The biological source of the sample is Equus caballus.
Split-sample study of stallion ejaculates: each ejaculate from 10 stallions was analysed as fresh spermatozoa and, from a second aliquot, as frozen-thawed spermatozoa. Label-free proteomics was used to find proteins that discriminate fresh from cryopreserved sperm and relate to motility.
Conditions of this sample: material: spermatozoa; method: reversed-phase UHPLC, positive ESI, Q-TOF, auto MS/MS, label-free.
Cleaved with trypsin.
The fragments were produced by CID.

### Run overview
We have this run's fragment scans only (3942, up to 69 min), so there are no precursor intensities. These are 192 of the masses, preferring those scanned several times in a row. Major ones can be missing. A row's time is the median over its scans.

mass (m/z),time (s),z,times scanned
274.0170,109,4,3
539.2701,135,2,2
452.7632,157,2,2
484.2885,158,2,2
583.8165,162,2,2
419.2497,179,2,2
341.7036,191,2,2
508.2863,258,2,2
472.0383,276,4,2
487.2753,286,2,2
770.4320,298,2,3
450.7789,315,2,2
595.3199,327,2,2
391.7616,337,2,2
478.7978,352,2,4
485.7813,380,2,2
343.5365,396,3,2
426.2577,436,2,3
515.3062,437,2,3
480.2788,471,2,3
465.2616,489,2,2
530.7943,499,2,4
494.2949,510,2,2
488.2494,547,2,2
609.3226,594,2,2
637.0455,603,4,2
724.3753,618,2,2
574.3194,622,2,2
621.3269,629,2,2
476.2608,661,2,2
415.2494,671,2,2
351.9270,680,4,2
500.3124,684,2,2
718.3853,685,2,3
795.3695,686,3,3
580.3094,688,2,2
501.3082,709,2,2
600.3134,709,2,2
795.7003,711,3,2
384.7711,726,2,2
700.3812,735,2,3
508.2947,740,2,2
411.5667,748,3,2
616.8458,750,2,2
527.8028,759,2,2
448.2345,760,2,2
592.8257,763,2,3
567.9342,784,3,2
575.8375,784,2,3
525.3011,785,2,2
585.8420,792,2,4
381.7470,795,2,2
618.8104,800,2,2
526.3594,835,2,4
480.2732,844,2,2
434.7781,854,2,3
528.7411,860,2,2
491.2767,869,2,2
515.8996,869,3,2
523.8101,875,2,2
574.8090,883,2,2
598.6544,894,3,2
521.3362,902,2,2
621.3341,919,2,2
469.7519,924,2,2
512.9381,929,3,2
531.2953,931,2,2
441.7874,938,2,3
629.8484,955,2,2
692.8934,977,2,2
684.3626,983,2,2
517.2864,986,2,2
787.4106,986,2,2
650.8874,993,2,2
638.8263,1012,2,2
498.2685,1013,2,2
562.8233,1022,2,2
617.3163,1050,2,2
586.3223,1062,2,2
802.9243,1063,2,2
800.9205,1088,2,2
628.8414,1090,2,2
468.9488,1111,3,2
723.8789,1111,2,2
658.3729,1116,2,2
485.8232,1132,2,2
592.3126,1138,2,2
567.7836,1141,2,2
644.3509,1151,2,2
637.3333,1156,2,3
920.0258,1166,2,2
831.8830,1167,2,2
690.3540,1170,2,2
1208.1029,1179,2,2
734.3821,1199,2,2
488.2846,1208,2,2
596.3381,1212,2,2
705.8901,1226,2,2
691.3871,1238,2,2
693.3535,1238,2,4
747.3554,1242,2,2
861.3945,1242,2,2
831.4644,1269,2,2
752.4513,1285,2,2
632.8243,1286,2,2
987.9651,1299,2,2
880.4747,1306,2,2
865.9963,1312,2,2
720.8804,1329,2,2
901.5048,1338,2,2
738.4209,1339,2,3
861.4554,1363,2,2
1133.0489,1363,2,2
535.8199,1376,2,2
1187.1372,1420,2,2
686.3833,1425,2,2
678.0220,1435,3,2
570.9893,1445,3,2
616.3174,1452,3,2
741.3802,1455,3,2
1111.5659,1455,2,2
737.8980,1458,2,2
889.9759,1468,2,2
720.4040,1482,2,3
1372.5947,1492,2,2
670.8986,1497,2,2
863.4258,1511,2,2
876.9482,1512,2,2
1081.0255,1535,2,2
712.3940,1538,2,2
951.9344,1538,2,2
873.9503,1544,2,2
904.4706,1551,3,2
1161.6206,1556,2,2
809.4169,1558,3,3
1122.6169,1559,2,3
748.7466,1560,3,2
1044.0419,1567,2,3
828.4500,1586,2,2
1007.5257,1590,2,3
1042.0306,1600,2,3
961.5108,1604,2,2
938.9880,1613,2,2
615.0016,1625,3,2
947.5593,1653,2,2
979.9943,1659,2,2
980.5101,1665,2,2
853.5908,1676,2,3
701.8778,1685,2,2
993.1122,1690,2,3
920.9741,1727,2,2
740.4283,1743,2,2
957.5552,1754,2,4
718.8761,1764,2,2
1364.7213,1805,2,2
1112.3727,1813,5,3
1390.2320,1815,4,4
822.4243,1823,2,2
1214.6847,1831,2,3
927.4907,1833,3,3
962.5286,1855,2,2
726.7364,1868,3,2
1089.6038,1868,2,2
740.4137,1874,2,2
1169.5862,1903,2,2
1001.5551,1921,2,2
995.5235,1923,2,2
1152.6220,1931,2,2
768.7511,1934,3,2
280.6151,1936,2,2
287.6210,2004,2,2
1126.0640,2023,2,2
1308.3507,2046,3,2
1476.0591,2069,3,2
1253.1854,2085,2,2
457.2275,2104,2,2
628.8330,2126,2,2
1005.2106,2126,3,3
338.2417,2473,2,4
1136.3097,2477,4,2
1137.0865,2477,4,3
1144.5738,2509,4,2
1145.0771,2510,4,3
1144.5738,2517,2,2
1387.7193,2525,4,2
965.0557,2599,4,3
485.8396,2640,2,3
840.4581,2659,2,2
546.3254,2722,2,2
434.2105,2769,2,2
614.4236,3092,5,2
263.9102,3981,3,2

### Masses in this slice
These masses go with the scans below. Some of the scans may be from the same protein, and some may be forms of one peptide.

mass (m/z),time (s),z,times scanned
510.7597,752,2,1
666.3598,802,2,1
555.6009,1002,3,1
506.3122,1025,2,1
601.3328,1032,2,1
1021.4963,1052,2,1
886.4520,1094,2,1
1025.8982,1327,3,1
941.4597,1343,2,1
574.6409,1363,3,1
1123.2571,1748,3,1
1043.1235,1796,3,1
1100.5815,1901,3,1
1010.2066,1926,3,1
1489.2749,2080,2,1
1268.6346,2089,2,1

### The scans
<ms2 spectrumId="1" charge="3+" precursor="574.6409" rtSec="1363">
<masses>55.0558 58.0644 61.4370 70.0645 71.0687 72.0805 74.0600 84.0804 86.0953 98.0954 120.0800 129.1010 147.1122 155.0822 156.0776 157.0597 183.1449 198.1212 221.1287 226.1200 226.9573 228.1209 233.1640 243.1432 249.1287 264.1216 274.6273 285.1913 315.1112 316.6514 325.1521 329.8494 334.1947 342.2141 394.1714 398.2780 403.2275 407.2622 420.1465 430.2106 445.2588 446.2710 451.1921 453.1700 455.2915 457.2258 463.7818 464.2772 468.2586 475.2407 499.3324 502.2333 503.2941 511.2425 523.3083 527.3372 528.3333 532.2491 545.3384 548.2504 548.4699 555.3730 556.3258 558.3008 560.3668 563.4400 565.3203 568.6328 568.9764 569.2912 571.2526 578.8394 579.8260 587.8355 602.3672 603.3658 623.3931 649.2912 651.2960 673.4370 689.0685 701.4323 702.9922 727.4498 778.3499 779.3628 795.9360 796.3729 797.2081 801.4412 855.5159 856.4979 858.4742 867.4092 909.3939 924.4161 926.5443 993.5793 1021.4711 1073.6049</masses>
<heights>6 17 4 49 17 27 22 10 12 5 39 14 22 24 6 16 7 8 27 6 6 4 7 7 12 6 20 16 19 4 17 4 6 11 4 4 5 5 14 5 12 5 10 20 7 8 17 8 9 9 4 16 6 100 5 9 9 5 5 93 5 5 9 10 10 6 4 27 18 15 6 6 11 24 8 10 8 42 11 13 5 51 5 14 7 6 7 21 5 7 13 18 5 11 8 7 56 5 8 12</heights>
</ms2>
Assignment: KGVLFGVPGAFTPGC[Carbamidomethyl]SK, probability 0.99
Ions assigned: y1 = 147.1122 | y1^2 = 74.0600 | y3 = 394.1714 | y4 = 451.1921 | y5 = 548.2504 | y5^2 = 274.6273 | y6 = 649.2912 | y6^2 = 325.1521 | y7 = 796.3729 | y8 = 867.4092 | y9 = 924.4161 | y10 = 1021.4711 | y10^2 = 511.2425 | b3 = 285.1913 | b4 = 398.2780 | b5 = 545.3384 | b6 = 602.3672 | b7 = 701.4323 | b9 = 855.5159 | b10 = 926.5443 | b10^2 = 463.7818 | b11 = 1073.6049 | b12^2 = 587.8355 | y1-H2O = 129.1010 | y7-H2O = 778.3499 | y10-H2O^2 = 502.2333 | b5-H2O = 527.3372 | b7-H2O^2 = 342.2141 | b12-H2O^2 = 578.8394 | a7 = 673.4370 | parent-H2O^3 = 568.6328 | internal-PG = 155.0822 | internal-PGA = 226.1200 | internal-PGC[Carbamidomethyl] = 315.1112 | immonium P = 70.0645 | immonium V = 72.0805 | immonium K-NH3 = 84.0804 | immonium L/I = 86.0953 | immonium F = 120.0800

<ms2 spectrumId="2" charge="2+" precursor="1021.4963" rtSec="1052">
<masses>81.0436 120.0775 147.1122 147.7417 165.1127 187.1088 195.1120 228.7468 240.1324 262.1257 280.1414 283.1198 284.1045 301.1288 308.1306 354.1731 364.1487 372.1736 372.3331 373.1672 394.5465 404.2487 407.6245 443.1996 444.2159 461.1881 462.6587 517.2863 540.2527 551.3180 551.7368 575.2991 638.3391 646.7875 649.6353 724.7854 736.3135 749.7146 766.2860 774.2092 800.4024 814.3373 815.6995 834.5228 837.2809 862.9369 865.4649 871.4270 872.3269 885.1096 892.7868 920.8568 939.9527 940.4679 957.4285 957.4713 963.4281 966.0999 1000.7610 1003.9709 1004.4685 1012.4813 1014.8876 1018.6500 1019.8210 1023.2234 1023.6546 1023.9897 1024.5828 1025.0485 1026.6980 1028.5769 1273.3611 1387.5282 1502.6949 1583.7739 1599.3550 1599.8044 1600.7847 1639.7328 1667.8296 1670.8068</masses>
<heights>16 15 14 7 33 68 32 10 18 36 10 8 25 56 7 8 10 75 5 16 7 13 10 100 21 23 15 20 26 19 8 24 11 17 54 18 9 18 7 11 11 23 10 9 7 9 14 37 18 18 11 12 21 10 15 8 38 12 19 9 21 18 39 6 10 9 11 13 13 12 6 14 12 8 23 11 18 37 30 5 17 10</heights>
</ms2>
Assignment: YHAAPC[Carbamidomethyl]NSIYNISFEKK, probability 0.99
Ions assigned: y1 = 147.1122 | y3 = 404.2487 | y4 = 551.3180 | y5 = 638.3391 | y7 = 865.4649 | y13 = 1599.8044 | y13^2 = 800.4024 | y14 = 1670.8068 | y15^2 = 871.4270 | y16^2 = 939.9527 | b2 = 301.1288 | b3 = 372.1736 | b4 = 443.1996 | b5 = 540.2527 | b7 = 814.3373 | b2-H2O = 283.1198 | parent-H2O^2 = 1012.4813 | internal-AAP = 240.1324 | internal-HAA = 280.1414 | internal-SFE = 364.1487

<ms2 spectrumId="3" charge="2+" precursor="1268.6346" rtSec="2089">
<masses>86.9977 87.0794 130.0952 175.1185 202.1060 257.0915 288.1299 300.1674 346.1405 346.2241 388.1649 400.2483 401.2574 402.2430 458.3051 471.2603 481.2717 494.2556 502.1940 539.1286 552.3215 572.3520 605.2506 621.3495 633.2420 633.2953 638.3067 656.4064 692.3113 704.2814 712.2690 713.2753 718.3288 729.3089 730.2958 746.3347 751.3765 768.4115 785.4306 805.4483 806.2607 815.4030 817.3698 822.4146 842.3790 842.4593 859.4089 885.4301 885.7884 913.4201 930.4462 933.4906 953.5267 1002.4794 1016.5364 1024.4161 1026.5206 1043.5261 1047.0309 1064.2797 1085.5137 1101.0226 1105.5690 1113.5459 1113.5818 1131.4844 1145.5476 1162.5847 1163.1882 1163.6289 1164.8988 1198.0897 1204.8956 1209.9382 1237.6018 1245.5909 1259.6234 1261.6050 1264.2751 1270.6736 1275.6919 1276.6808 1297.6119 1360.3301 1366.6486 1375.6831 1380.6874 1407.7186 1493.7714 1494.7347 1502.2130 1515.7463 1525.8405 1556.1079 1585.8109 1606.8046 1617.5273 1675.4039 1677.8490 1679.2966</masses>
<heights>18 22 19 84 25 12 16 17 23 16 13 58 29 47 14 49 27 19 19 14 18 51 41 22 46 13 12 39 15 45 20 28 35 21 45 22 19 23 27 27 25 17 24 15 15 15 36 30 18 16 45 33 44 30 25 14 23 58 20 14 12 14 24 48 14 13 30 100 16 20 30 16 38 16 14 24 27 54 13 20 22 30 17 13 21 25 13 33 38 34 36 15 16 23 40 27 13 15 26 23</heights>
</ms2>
Assignment: IC[Carbamidomethyl]NNMLLAISMIGTAETMNLGIR, probability 0.98
Ions assigned: y1 = 175.1185 | y4 = 458.3051 | y5 = 572.3520 | y8 = 933.4906 | y10 = 1105.5690 | y11 = 1162.5847 | y12 = 1275.6919 | y14 = 1493.7714 | y15 = 1606.8046 | y16 = 1677.8490 | b3 = 388.1649 | b5 = 633.2420 | b6 = 746.3347 | b7 = 859.4089 | b8 = 930.4462 | b9 = 1043.5261 | b11 = 1261.6050 | y11-NH3 = 1145.5476 | b6-NH3 = 729.3089 | b7-NH3 = 842.3790 | b8-NH3 = 913.4201 | b9-NH3 = 1026.5206 | b10-NH3 = 1113.5459 | b14-NH3 = 1515.7463 | b15-H2O = 1585.8109 | a5 = 605.2506 | parent-H2O^2 = 1259.6234

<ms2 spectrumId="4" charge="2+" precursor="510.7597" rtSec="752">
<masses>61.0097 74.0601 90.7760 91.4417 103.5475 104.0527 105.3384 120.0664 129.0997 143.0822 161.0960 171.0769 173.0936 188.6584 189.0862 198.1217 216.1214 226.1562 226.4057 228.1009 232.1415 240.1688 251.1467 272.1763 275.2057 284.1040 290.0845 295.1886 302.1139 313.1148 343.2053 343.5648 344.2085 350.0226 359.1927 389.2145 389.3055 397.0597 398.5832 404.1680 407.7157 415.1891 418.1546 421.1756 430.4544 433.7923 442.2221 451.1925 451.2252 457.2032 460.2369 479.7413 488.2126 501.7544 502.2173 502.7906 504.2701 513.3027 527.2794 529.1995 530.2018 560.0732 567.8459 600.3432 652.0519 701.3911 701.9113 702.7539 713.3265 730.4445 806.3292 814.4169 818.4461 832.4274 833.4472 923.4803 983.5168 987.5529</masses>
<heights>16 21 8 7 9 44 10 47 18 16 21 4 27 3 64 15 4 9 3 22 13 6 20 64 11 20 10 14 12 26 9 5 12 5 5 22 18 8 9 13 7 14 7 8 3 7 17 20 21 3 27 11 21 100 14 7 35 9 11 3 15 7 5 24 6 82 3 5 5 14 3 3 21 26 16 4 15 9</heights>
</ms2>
Assignment: TSMTSGLAPR, probability 0.99
Ions assigned: y2 = 272.1763 | y3 = 343.2053 | y6 = 600.3432 | y7 = 701.3911 | y8 = 832.4274 | y9^2 = 460.2369 | b2 = 189.0862 | b4 = 421.1756 | y8-H2O = 814.4169 | y8-H2O^2 = 407.7157 | y9-H2O^2 = 451.2252 | b2-H2O = 171.0769 | b3-H2O = 302.1139 | a1 = 74.0601 | parent-H2O^2 = 501.7544 | internal-TSGL = 359.1927 | immonium M = 104.0527

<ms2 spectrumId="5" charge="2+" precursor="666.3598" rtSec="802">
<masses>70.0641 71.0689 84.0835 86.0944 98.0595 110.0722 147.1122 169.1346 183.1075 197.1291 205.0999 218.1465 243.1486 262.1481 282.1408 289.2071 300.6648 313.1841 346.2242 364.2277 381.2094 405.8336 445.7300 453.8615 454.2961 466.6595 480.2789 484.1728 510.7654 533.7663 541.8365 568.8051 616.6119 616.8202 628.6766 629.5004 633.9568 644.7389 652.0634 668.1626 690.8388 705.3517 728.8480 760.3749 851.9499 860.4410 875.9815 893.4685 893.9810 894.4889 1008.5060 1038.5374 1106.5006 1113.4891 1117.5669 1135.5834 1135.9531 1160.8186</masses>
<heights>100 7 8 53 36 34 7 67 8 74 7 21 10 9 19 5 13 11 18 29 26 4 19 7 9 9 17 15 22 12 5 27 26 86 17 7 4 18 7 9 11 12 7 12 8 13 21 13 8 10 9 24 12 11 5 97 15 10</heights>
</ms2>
Assignment: VPPSVYRPSMAK, probability 0.99
Ions assigned: y1 = 147.1122 | y2 = 218.1465 | y9 = 1038.5374 | y10 = 1135.5834 | y11^2 = 616.8202 | b2 = 197.1291 | b4 = 381.2094 | b5 = 480.2789 | y9-H2O^2 = 510.7654 | y10-H2O = 1117.5669 | a2 = 169.1346 | internal-PPS = 282.1408 | immonium P = 70.0641 | immonium P+i = 71.0689

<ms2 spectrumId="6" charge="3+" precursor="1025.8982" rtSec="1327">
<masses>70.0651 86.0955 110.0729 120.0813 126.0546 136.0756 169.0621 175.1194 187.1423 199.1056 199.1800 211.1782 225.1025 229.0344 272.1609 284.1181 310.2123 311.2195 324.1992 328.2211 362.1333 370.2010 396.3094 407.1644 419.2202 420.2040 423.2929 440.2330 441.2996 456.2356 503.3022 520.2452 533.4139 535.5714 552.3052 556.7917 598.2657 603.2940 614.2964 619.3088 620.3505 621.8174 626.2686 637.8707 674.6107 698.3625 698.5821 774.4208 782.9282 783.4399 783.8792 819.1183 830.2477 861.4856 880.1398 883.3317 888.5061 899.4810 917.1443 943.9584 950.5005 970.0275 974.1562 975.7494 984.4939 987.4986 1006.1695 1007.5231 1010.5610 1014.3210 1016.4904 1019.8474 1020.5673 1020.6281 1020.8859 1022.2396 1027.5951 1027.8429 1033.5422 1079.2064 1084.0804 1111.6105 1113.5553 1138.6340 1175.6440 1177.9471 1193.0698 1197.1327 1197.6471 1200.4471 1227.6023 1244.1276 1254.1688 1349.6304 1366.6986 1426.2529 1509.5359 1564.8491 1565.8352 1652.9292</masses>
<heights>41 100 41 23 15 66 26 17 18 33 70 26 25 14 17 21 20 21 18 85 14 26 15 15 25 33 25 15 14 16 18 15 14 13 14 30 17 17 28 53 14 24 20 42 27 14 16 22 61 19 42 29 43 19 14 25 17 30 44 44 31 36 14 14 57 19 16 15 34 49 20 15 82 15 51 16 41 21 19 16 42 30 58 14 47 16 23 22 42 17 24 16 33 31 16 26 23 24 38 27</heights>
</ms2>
Assignment: LITLQNPETKYPLPLIEKEQISHNTR, probability 0.99
Ions assigned: y1 = 175.1194 | y5 = 614.2964 | y8 = 984.4939 | y9^2 = 556.7917 | y13 = 1564.8491 | y13^2 = 782.9282 | y18^2 = 1084.0804 | y20^2 = 1197.1327 | y21^2 = 1254.1688 | y24^3 = 950.5005 | b3 = 328.2211 | b4 = 441.2996 | b9 = 1010.5610 | b10 = 1138.6340 | b15^2 = 861.4856 | y7-H2O^2 = 419.2202 | y13-NH3^2 = 774.4208 | b3-H2O = 310.2123 | b4-H2O = 423.2929 | a2 = 199.1800 | internal-PETKY = 619.3088 | immonium P = 70.0651 | immonium L/I = 86.0955 | immonium H = 110.0729 | immonium Y = 136.0756

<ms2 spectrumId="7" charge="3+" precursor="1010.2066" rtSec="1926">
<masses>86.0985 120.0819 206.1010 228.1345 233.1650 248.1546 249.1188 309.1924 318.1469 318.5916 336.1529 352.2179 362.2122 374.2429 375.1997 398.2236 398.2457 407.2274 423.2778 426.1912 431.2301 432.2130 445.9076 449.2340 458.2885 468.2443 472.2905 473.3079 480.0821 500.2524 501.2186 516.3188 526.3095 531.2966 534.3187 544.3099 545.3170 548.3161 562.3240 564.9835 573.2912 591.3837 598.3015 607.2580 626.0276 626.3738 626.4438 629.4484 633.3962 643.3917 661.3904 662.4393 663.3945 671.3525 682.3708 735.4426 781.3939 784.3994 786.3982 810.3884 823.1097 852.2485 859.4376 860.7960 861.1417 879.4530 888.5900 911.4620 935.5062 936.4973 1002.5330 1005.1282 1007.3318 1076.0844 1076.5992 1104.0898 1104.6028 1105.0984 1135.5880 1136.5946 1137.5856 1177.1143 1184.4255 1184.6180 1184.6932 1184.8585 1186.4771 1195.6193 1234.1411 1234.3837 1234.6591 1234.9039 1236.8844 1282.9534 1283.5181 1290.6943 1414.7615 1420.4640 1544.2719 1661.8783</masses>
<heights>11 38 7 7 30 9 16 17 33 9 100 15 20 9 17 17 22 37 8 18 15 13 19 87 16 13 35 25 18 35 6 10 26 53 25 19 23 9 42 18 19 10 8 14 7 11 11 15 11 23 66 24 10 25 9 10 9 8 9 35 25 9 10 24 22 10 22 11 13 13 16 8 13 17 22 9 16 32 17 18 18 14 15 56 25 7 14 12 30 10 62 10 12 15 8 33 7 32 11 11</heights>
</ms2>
Assignment: STFILVC[Carbamidomethyl]GPLALIQTAAHPNLETLGYTK, probability 0.90
Ions assigned: y4 = 468.2443 | y6 = 682.3708 | y10 = 1135.5880 | y17^2 = 935.5062 | y20^2 = 1076.0844 | y21^2 = 1104.6028 | y22^2 = 1184.6180 | y23^2 = 1234.1411 | y24^2 = 1290.6943 | b3 = 336.1529 | b4 = 449.2340 | b5 = 562.3240 | b6 = 661.3904 | b3-H2O = 318.1469 | b4-H2O = 431.2301 | b5-H2O = 544.3099 | b6-H2O = 643.3917 | a6 = 633.3962 | internal-FIL = 374.2429 | internal-FILV = 473.3079 | immonium L/I = 86.0985 | immonium F = 120.0819 | y21^2+i = 1105.0984 | y10+i = 1136.5946

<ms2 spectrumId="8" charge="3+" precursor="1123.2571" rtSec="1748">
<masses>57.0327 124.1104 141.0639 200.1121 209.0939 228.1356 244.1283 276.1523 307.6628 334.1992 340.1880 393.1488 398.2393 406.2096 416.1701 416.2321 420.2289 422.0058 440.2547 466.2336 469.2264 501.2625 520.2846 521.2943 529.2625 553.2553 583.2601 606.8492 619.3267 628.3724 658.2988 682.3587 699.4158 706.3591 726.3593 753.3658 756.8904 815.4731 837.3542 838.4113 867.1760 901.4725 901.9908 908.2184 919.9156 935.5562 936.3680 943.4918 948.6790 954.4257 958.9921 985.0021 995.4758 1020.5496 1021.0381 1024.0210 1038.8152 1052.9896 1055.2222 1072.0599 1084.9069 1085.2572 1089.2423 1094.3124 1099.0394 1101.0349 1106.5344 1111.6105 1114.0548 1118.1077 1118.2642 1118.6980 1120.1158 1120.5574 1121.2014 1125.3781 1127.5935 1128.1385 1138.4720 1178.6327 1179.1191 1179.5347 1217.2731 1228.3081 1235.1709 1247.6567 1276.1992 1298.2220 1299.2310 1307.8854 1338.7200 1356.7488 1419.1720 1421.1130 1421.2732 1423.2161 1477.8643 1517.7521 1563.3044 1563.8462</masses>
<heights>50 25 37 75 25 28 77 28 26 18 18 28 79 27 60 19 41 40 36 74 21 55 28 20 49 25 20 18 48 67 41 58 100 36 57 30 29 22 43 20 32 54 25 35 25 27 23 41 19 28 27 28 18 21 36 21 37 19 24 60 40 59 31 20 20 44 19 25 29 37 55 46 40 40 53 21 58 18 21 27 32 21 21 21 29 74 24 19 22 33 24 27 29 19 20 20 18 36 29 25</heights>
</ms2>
Assignment: DKGDLELEIIVLNDRVTDLVNQQQTLEEK, probability 0.90
Ions assigned: y2 = 276.1523 | y5 = 619.3267 | y18^2 = 1072.0599 | y28^3 = 1084.9069 | b2 = 244.1283 | b4 = 416.1701 | b5 = 529.2625 | b6 = 658.2988 | y4-NH3 = 501.2625 | b7-H2O = 753.3658

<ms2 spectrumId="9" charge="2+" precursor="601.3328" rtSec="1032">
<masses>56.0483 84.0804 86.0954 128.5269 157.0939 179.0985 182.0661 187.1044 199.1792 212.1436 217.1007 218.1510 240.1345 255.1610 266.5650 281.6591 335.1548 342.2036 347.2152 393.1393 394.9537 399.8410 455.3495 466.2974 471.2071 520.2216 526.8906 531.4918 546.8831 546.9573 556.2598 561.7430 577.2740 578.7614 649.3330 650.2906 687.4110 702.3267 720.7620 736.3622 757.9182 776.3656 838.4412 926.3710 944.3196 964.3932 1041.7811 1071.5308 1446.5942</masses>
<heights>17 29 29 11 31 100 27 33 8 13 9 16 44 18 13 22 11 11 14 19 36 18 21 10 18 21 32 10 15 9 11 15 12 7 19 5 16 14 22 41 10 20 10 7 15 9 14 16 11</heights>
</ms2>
Assignment: [Gln->pyro-Glu]-QKLISQMTAAK, probability 0.90
Ions assigned: y2 = 218.1510 | y6 = 649.3330 | y7 = 736.3622 | b2 = 240.1345 | b4 = 466.2974 | immonium K-NH3 = 84.0804 | immonium L/I = 86.0954

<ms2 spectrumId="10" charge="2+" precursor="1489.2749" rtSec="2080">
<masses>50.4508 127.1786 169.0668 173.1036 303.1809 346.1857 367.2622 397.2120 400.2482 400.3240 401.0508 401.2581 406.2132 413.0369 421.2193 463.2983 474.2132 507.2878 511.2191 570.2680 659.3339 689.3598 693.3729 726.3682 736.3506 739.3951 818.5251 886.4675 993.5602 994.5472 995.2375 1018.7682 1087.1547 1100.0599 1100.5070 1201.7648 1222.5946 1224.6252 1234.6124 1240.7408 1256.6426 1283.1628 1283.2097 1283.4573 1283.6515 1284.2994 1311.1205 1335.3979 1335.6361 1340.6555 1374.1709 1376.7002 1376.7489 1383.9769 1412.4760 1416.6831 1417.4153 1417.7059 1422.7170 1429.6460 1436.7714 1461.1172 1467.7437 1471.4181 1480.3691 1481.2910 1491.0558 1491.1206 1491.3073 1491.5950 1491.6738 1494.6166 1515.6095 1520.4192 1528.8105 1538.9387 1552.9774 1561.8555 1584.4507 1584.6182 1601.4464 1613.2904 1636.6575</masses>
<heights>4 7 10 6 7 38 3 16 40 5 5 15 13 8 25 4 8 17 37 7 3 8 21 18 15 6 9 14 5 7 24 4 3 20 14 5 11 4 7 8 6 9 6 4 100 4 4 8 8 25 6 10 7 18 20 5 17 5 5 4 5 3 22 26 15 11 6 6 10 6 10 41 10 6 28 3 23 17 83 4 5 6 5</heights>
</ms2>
Assignment: LLADPTGAFGKETDLLLDDSLVSLFGNR, probability 0.90
Ions assigned: y3 = 346.1857 | y6 = 693.3729 | y11 = 1222.5946 | y14 = 1561.8555 | y23^2 = 1234.6124 | y24^2 = 1283.1628 | y25^2 = 1340.6555 | b8 = 739.3951 | b9 = 886.4675 | b14 = 1416.6831 | b13-H2O = 1283.6515

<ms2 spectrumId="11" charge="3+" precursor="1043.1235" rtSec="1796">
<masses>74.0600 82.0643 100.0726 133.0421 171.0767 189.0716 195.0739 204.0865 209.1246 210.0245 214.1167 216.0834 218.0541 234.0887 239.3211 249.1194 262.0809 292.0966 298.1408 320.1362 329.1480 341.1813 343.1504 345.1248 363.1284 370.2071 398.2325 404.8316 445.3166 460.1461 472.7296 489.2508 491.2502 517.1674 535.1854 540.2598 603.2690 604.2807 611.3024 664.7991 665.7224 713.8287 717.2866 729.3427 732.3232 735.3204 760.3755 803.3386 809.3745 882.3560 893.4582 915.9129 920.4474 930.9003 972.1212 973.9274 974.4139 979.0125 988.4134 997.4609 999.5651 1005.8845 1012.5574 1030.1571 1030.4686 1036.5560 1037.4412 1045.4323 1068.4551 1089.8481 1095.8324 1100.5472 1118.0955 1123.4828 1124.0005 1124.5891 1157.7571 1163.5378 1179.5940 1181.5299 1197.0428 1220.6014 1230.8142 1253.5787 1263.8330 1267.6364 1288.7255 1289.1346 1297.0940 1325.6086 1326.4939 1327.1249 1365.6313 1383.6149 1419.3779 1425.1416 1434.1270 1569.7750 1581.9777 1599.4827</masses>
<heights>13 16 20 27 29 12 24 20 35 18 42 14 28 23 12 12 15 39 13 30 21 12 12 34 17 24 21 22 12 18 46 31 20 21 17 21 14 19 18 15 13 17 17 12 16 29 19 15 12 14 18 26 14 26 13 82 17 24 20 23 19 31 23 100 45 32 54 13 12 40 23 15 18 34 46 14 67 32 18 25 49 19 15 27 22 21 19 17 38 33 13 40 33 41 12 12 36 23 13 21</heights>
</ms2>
Assignment: C[Carbamidomethyl]TTDGSLFWISWC[Carbamidomethyl]SVTTSYDRDGAWR, probability 0.99
Ions assigned: y4 = 489.2508 | y5 = 604.2807 | y6 = 760.3755 | y12^2 = 713.8287 | y16^2 = 973.9274 | y17^2 = 1030.4686 | y19^2 = 1197.0428 | y20^2 = 1253.5787 | y21^2 = 1297.0940 | y22^2 = 1325.6086 | b2 = 262.0809 | b3 = 363.1284 | b5 = 535.1854 | b8 = 882.3560 | b9 = 1068.4551 | b10 = 1181.5299 | y24-NH3^2 = 1425.1416 | b3-H2O = 345.1248 | b4-H2O = 460.1461 | b5-H2O = 517.1674 | b7-H2O = 717.2866 | b10-H2O = 1163.5378 | a1 = 133.0421 | a2 = 234.0887 | parent-NH3^3 = 1037.4412 | immonium T = 74.0600

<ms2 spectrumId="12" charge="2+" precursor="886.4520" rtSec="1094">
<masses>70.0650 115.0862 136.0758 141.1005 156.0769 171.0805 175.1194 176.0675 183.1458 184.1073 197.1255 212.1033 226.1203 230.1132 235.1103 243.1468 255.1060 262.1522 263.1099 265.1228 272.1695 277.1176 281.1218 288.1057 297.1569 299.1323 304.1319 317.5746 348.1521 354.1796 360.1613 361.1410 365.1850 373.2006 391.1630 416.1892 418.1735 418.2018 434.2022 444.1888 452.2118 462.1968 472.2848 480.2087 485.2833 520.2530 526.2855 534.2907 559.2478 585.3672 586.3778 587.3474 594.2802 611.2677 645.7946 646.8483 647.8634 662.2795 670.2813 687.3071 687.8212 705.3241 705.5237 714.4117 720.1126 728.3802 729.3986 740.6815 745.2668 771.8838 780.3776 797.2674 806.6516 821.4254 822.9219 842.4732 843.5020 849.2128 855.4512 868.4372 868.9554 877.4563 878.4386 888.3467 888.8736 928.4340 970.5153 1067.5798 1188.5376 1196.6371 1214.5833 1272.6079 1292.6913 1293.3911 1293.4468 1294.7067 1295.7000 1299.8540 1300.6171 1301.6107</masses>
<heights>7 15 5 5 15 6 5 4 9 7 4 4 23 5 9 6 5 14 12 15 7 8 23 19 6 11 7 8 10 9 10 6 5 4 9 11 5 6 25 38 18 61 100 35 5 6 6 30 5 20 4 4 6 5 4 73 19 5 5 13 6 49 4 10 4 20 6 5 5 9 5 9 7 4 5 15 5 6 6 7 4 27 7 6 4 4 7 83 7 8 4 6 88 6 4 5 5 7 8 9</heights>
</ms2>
Assignment: AGTSYPQPQQELPLSR, probability 0.99
Ions assigned: y1 = 175.1194 | y2 = 262.1522 | y4 = 472.2848 | y5 = 585.3672 | y6 = 714.4117 | y7 = 842.4732 | y8 = 970.5153 | y9 = 1067.5798 | y9^2 = 534.2907 | y11 = 1292.6913 | y11^2 = 646.8483 | y12^2 = 728.3802 | y13^2 = 771.8838 | b3 = 230.1132 | b5 = 480.2087 | b7 = 705.3241 | b12 = 1300.6171 | b3-H2O = 212.1033 | b4-H2O = 299.1323 | b5-H2O = 462.1968 | b6-H2O = 559.2478 | b7-H2O = 687.3071 | a5 = 452.2118 | parent-H2O^2 = 877.4563 | internal-SYP = 348.1521 | immonium P = 70.0650 | immonium Y = 136.0758 | b12+i = 1301.6107

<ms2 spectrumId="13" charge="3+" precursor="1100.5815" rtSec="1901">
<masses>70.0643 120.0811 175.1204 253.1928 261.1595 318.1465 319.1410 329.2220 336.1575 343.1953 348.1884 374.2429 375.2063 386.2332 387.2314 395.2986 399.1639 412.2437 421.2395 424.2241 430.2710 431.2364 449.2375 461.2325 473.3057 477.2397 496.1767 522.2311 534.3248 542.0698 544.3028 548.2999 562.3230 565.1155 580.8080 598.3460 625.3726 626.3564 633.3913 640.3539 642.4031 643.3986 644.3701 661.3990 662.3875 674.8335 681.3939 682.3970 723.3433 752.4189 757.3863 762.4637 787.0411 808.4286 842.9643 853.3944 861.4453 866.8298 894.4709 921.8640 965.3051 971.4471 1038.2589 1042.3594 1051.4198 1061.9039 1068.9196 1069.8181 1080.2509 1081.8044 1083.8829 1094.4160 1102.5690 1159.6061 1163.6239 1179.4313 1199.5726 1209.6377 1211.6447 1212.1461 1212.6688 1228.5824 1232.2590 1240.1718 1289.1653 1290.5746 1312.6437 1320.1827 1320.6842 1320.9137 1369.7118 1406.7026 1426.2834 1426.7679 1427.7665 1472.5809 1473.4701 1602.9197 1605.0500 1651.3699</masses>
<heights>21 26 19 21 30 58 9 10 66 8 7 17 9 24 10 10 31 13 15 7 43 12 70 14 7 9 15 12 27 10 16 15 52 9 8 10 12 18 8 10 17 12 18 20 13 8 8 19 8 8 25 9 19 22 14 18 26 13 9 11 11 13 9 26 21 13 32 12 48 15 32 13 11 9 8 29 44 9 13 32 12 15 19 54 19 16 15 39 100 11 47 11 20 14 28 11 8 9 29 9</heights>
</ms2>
Relative to scan 7, the neutral mass is about 271.12 Da heavier. Recurring here: scan 7's b3, b4, b5 and b6. Moved by the same mass, divided by the ion's charge: that scan's y10 to 1406.7026 (y12 here), y20^2 to 1211.6447 (y22^2 here), y21^2 to 1240.1718 (y23^2 here), y22^2 to 1320.1827 (y24^2 here), y23^2 to 1369.7118 (y25^2 here).
Assignment: STFILVC[Carbamidomethyl]GPLALIQTAAHPNLETLGYTKDR, probability 0.90
Ions assigned: y1 = 175.1204 | y12 = 1406.7026 | y22^2 = 1211.6447 | y23^2 = 1240.1718 | y24^2 = 1320.1827 | y25^2 = 1369.7118 | y26^2 = 1426.2834 | b3 = 336.1575 | b4 = 449.2375 | b5 = 562.3230 | b6 = 661.3990 | b11 = 1159.6061 | b3-H2O = 318.1465 | b4-H2O = 431.2364 | b5-H2O = 544.3028 | a5 = 534.3248 | internal-IQT = 343.1953 | internal-FIL = 374.2429 | immonium P = 70.0643 | immonium F = 120.0811 | y22^2+i = 1212.1461 | y24^2+i = 1320.6842

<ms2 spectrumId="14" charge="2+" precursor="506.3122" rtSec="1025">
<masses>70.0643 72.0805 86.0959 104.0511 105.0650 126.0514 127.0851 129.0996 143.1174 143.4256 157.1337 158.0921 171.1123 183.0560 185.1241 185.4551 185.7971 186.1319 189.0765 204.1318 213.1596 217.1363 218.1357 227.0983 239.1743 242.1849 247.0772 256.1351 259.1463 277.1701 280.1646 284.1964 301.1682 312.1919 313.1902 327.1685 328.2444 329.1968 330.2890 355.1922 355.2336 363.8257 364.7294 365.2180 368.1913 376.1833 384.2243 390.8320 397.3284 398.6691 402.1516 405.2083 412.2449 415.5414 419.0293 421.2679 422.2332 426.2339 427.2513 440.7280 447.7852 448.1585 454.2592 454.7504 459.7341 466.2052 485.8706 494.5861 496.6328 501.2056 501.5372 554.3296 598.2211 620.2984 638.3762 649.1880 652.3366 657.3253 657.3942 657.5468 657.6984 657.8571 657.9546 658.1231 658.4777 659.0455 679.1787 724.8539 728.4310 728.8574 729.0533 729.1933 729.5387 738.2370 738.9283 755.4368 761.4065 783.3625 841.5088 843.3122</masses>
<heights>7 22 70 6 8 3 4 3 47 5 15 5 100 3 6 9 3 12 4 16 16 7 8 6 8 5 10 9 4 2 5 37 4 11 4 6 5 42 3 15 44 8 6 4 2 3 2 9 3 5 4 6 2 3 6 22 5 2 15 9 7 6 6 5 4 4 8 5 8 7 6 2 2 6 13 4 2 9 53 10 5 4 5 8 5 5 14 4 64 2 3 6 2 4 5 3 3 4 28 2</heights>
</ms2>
Assignment: AVIAPSAVVGK, probability 0.85; else other, probability 0.15
Ions assigned: y2 = 204.1318 | y7 = 657.3942 | y7^2 = 329.1968 | y8 = 728.4310 | y9 = 841.5088 | y9^2 = 421.2679 | b2 = 171.1123 | b3 = 284.1964 | b4 = 355.2336 | a2 = 143.1174 | internal-VI = 213.1596 | internal-APSA = 327.1685 | immonium P = 70.0643 | immonium V = 72.0805 | immonium L/I = 86.0959

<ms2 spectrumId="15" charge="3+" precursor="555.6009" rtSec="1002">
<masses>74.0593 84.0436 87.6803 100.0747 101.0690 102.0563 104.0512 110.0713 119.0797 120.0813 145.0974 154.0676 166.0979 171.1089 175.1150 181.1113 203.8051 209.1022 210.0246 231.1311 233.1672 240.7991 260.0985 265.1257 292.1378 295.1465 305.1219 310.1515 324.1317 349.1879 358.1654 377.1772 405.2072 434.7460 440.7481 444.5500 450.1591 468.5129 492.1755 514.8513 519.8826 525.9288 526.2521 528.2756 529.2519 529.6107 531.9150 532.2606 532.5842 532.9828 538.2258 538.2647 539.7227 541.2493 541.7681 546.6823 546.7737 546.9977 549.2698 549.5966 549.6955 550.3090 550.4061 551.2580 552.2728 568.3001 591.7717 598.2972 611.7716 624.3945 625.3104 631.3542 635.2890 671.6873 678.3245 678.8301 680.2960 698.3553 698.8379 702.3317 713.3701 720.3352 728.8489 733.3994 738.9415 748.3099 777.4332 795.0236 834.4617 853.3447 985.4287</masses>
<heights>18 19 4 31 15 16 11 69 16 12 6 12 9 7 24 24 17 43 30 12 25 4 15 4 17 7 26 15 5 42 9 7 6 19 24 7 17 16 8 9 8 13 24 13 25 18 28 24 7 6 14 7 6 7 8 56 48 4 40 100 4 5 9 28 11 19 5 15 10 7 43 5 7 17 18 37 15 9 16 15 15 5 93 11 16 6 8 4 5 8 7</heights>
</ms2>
Assignment: AHTC[Carbamidomethyl]LSDRLWYSR, probability 0.90
Ions assigned: y6^2 = 440.7481 | y8^2 = 541.7681 | y10^2 = 678.3245 | y11^2 = 728.8489 | b2 = 209.1022 | b3 = 310.1515 | b5^2 = 292.1378 | b11^2 = 702.3317 | y11-NH3^2 = 720.3352 | a2 = 181.1113 | parent-H2O^3 = 549.5966 | immonium T = 74.0593 | immonium H = 110.0713

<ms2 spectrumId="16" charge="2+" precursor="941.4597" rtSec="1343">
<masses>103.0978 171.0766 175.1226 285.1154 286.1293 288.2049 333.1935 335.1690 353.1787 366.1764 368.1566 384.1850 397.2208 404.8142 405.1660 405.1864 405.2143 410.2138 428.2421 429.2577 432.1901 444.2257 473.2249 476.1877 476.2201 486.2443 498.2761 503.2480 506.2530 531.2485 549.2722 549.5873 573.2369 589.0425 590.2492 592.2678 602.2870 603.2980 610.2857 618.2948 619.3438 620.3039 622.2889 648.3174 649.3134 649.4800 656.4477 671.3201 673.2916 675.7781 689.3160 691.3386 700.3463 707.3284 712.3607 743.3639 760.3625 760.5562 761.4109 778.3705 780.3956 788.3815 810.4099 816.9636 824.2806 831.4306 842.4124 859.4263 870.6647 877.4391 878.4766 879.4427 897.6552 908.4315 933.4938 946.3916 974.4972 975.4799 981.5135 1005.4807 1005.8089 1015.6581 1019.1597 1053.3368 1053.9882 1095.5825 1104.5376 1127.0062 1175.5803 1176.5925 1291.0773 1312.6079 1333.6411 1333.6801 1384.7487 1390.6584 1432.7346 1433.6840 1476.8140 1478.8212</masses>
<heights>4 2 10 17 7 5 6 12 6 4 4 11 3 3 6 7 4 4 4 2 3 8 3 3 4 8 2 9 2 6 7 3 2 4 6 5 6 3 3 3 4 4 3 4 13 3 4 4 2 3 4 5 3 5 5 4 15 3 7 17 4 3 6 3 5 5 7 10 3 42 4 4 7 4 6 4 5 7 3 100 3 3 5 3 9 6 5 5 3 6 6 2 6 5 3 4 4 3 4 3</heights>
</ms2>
Assignment: SGAFSVASAVPPYPSMASR, probability 0.99
Ions assigned: y3 = 333.1935 | y6 = 648.3174 | y8 = 908.4315 | y9 = 1005.4807 | y9^2 = 503.2480 | y10 = 1104.5376 | y11 = 1175.5803 | y13 = 1333.6411 | y14 = 1432.7346 | b6 = 549.2722 | b7 = 620.3039 | b8 = 707.3284 | b9 = 778.3705 | b10 = 877.4391 | b11 = 974.4972 | b5-H2O = 432.1901 | b6-H2O = 531.2485 | b7-H2O = 602.2870 | b8-H2O = 689.3160 | b9-H2O = 760.3625 | b10-H2O = 859.4263 | internal-AFSV = 405.2143

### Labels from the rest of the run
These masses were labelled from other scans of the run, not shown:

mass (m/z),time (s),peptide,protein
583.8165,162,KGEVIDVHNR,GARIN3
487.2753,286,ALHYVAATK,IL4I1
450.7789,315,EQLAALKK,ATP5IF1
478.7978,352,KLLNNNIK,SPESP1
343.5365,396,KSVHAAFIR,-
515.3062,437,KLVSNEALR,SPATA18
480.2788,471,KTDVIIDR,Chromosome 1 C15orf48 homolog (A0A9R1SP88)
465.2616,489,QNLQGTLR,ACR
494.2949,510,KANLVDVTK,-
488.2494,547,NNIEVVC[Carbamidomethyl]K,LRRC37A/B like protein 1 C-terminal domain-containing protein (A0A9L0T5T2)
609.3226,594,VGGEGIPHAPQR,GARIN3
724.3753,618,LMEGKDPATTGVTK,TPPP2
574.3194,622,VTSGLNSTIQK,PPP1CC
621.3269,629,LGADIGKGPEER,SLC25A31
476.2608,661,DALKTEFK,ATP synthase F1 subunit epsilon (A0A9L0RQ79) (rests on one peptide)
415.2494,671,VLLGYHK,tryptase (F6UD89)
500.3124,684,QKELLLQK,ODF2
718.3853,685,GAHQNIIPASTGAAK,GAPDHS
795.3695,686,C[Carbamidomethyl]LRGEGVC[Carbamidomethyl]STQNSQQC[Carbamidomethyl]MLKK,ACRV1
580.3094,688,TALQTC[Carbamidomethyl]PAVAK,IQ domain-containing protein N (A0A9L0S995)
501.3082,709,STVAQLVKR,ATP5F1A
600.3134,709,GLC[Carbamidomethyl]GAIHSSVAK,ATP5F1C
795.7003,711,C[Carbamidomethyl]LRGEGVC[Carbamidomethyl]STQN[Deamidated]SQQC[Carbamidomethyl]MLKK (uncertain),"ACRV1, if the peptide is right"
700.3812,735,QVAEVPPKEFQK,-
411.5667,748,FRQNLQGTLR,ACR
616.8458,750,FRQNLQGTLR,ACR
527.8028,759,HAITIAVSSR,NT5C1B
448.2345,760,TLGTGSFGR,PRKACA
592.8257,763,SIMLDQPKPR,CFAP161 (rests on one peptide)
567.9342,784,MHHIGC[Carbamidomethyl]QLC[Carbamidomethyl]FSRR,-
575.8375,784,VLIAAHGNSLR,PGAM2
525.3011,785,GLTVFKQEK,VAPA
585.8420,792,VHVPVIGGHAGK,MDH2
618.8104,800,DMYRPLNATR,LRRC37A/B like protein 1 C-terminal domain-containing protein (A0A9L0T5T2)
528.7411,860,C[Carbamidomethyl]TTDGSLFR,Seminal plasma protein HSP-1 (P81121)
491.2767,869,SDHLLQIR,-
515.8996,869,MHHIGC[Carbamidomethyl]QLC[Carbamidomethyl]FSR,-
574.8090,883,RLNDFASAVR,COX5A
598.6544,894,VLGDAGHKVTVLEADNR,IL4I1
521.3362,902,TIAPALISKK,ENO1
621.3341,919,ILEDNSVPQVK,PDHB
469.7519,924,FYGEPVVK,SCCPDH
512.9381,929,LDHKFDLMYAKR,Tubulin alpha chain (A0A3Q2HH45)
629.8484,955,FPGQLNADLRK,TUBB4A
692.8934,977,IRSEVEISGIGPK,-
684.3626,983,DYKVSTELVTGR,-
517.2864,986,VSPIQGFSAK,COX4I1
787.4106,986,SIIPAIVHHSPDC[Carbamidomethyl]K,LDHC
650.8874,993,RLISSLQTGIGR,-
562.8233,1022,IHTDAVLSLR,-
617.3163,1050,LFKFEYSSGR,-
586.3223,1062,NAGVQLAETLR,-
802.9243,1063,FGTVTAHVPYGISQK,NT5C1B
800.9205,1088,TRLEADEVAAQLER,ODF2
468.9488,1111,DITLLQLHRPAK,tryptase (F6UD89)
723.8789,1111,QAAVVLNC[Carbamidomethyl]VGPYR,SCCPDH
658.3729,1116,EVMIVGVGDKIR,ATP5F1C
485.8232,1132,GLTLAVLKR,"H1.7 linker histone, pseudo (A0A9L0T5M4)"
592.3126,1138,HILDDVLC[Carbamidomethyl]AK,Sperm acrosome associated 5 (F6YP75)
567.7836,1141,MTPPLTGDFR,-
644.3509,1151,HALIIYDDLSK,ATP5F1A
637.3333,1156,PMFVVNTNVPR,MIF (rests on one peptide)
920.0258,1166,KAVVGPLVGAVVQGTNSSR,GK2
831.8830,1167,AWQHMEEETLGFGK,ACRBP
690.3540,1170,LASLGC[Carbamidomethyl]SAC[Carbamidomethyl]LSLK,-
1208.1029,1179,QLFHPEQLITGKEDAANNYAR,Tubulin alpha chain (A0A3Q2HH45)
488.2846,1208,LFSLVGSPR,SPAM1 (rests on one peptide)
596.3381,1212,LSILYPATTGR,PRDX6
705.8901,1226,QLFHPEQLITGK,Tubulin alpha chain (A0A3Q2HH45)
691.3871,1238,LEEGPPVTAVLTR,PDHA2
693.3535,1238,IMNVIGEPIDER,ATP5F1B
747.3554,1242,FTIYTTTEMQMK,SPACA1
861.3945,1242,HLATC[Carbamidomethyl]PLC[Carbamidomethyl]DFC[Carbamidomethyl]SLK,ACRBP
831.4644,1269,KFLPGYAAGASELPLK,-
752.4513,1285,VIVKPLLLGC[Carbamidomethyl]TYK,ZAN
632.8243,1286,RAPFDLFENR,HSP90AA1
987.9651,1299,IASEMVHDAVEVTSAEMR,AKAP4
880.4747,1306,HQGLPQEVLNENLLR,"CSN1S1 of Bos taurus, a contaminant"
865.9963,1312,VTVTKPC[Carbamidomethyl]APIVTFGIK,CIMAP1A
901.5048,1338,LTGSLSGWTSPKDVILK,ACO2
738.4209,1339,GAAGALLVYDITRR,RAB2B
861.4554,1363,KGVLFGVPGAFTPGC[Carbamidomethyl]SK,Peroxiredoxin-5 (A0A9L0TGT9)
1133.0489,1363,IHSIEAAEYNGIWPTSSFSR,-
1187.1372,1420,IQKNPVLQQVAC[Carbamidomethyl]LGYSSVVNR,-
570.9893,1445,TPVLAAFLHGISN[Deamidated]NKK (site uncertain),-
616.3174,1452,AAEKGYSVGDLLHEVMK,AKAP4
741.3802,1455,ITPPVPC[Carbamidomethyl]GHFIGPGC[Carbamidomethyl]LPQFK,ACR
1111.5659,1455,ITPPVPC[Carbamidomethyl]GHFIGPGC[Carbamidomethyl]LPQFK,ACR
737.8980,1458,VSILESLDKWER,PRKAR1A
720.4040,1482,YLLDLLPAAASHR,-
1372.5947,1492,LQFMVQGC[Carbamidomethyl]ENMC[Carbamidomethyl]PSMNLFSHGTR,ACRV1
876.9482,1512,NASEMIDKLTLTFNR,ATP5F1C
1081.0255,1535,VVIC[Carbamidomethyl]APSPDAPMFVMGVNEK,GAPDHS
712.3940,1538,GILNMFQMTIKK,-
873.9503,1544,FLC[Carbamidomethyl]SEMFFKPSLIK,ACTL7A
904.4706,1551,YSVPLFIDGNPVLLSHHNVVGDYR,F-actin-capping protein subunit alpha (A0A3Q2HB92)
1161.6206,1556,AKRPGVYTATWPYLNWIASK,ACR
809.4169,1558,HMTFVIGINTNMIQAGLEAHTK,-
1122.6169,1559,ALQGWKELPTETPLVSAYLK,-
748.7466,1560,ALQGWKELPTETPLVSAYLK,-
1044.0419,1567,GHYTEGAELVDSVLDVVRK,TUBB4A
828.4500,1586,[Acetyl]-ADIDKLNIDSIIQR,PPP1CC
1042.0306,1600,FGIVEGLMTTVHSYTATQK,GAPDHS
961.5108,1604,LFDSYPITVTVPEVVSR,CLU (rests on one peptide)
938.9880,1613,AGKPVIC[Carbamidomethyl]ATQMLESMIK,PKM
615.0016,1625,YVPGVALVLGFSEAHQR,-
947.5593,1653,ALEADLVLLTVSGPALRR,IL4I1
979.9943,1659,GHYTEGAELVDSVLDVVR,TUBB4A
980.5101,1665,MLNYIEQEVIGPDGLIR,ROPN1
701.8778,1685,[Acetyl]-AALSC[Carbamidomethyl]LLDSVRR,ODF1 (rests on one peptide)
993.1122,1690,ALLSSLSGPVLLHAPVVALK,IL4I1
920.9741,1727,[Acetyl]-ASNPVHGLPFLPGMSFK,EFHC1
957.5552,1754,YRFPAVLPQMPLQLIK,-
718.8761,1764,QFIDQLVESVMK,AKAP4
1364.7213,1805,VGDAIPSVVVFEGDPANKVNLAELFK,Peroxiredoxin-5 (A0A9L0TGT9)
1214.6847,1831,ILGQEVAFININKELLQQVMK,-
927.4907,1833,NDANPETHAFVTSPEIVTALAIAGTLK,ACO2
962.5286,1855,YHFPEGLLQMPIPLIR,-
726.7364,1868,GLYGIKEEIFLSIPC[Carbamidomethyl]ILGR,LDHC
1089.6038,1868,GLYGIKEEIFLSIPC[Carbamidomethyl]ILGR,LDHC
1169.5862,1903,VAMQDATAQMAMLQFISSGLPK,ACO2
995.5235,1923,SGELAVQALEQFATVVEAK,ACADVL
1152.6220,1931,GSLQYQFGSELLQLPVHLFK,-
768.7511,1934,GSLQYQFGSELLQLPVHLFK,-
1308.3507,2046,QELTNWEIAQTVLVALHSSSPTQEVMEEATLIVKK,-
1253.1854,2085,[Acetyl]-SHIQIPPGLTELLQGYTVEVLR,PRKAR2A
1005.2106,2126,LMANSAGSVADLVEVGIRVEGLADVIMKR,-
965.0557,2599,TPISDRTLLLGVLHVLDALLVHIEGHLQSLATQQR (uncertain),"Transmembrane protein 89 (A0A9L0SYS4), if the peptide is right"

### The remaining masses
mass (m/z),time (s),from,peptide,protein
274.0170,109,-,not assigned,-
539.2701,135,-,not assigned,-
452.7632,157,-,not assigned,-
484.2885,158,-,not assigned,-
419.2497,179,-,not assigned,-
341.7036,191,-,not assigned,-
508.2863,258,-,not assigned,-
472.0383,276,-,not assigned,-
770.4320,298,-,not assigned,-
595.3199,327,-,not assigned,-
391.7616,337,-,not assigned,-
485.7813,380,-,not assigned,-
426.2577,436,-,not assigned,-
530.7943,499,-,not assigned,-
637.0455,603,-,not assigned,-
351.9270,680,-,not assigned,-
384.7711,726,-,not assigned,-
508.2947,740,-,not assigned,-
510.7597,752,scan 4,TSMTSGLAPR,IQ domain-containing protein N (A0A9L0S995)
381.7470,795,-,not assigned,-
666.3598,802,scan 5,VPPSVYRPSMAK,IQ domain-containing protein N (A0A9L0S995)
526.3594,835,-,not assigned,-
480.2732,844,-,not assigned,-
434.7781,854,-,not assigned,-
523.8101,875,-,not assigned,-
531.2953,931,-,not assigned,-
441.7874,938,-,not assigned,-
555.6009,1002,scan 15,AHTC[Carbamidomethyl]LSDRLWYSR,IL4I1
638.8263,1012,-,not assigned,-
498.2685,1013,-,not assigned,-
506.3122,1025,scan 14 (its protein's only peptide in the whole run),AVIAPSAVVGK,NDUFB11 (rests on one peptide)
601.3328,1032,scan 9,[Gln->pyro-Glu]-QKLISQMTAAK,IQ domain-containing protein N (A0A9L0S995)
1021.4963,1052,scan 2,YHAAPC[Carbamidomethyl]NSIYNISFEKK,ZPBP
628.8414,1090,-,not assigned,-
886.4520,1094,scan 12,AGTSYPQPQQELPLSR,IQ domain-containing protein N (A0A9L0S995)
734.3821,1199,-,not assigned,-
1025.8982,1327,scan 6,LITLQNPETKYPLPLIEKEQISHNTR,CYB5R2
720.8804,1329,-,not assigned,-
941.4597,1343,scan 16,SGAFSVASAVPPYPSMASR,IQ domain-containing protein N (A0A9L0S995)
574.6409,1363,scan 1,KGVLFGVPGAFTPGC[Carbamidomethyl]SK,Peroxiredoxin-5 (A0A9L0TGT9)
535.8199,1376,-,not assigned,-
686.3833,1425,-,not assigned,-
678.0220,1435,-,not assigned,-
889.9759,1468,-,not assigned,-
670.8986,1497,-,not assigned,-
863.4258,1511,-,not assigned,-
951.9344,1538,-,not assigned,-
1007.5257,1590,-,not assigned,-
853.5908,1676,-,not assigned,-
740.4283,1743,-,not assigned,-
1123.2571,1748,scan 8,DKGDLELEIIVLNDRVTDLVNQQQTLEEK,ODF2
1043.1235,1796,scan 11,C[Carbamidomethyl]TTDGSLFWISWC[Carbamidomethyl]SVTTSYDRDGAWR,Fibronectin type-II domain-containing protein (A0A3Q2I719)
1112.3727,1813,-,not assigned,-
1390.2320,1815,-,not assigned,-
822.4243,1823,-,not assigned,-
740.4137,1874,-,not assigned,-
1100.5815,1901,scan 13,STFILVC[Carbamidomethyl]GPLALIQTAAHPNLETLGYTKDR,CYB5R2
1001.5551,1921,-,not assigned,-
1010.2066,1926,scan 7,STFILVC[Carbamidomethyl]GPLALIQTAAHPNLETLGYTK,CYB5R2
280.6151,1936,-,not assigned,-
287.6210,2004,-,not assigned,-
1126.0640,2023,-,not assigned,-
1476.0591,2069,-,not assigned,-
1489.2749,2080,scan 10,LLADPTGAFGKETDLLLDDSLVSLFGNR,Peroxiredoxin-5 (A0A9L0TGT9)
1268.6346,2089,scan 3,IC[Carbamidomethyl]NNMLLAISMIGTAETMNLGIR,HIBADH
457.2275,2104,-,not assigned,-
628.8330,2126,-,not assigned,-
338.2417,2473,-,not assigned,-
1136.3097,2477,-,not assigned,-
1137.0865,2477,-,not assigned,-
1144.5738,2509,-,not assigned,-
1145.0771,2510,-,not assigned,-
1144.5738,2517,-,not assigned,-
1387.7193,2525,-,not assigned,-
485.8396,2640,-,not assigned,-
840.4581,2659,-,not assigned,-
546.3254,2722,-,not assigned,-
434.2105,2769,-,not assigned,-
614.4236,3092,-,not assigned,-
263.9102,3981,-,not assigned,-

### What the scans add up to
- Scans 1 and 10: 2 peptides of Peroxiredoxin-5 (A0A9L0TGT9). These scans cover residues 116-132 and 179-206 of its 244 residues.
- Scans 4, 5, 9, 12 and 16: 5 peptides of IQ domain-containing protein N (A0A9L0S995). These scans cover residues 29-44, 103-113, 1396-1407, 2100-2109 and 2991-3009 of its 3469 residues.
- Scans 6, 7 and 13: 3 peptides of NADH-cytochrome b5 reductase (CYB5R2, A0A9L0TM57). These scans cover residues 37-62 and 272-301 of its 305 residues.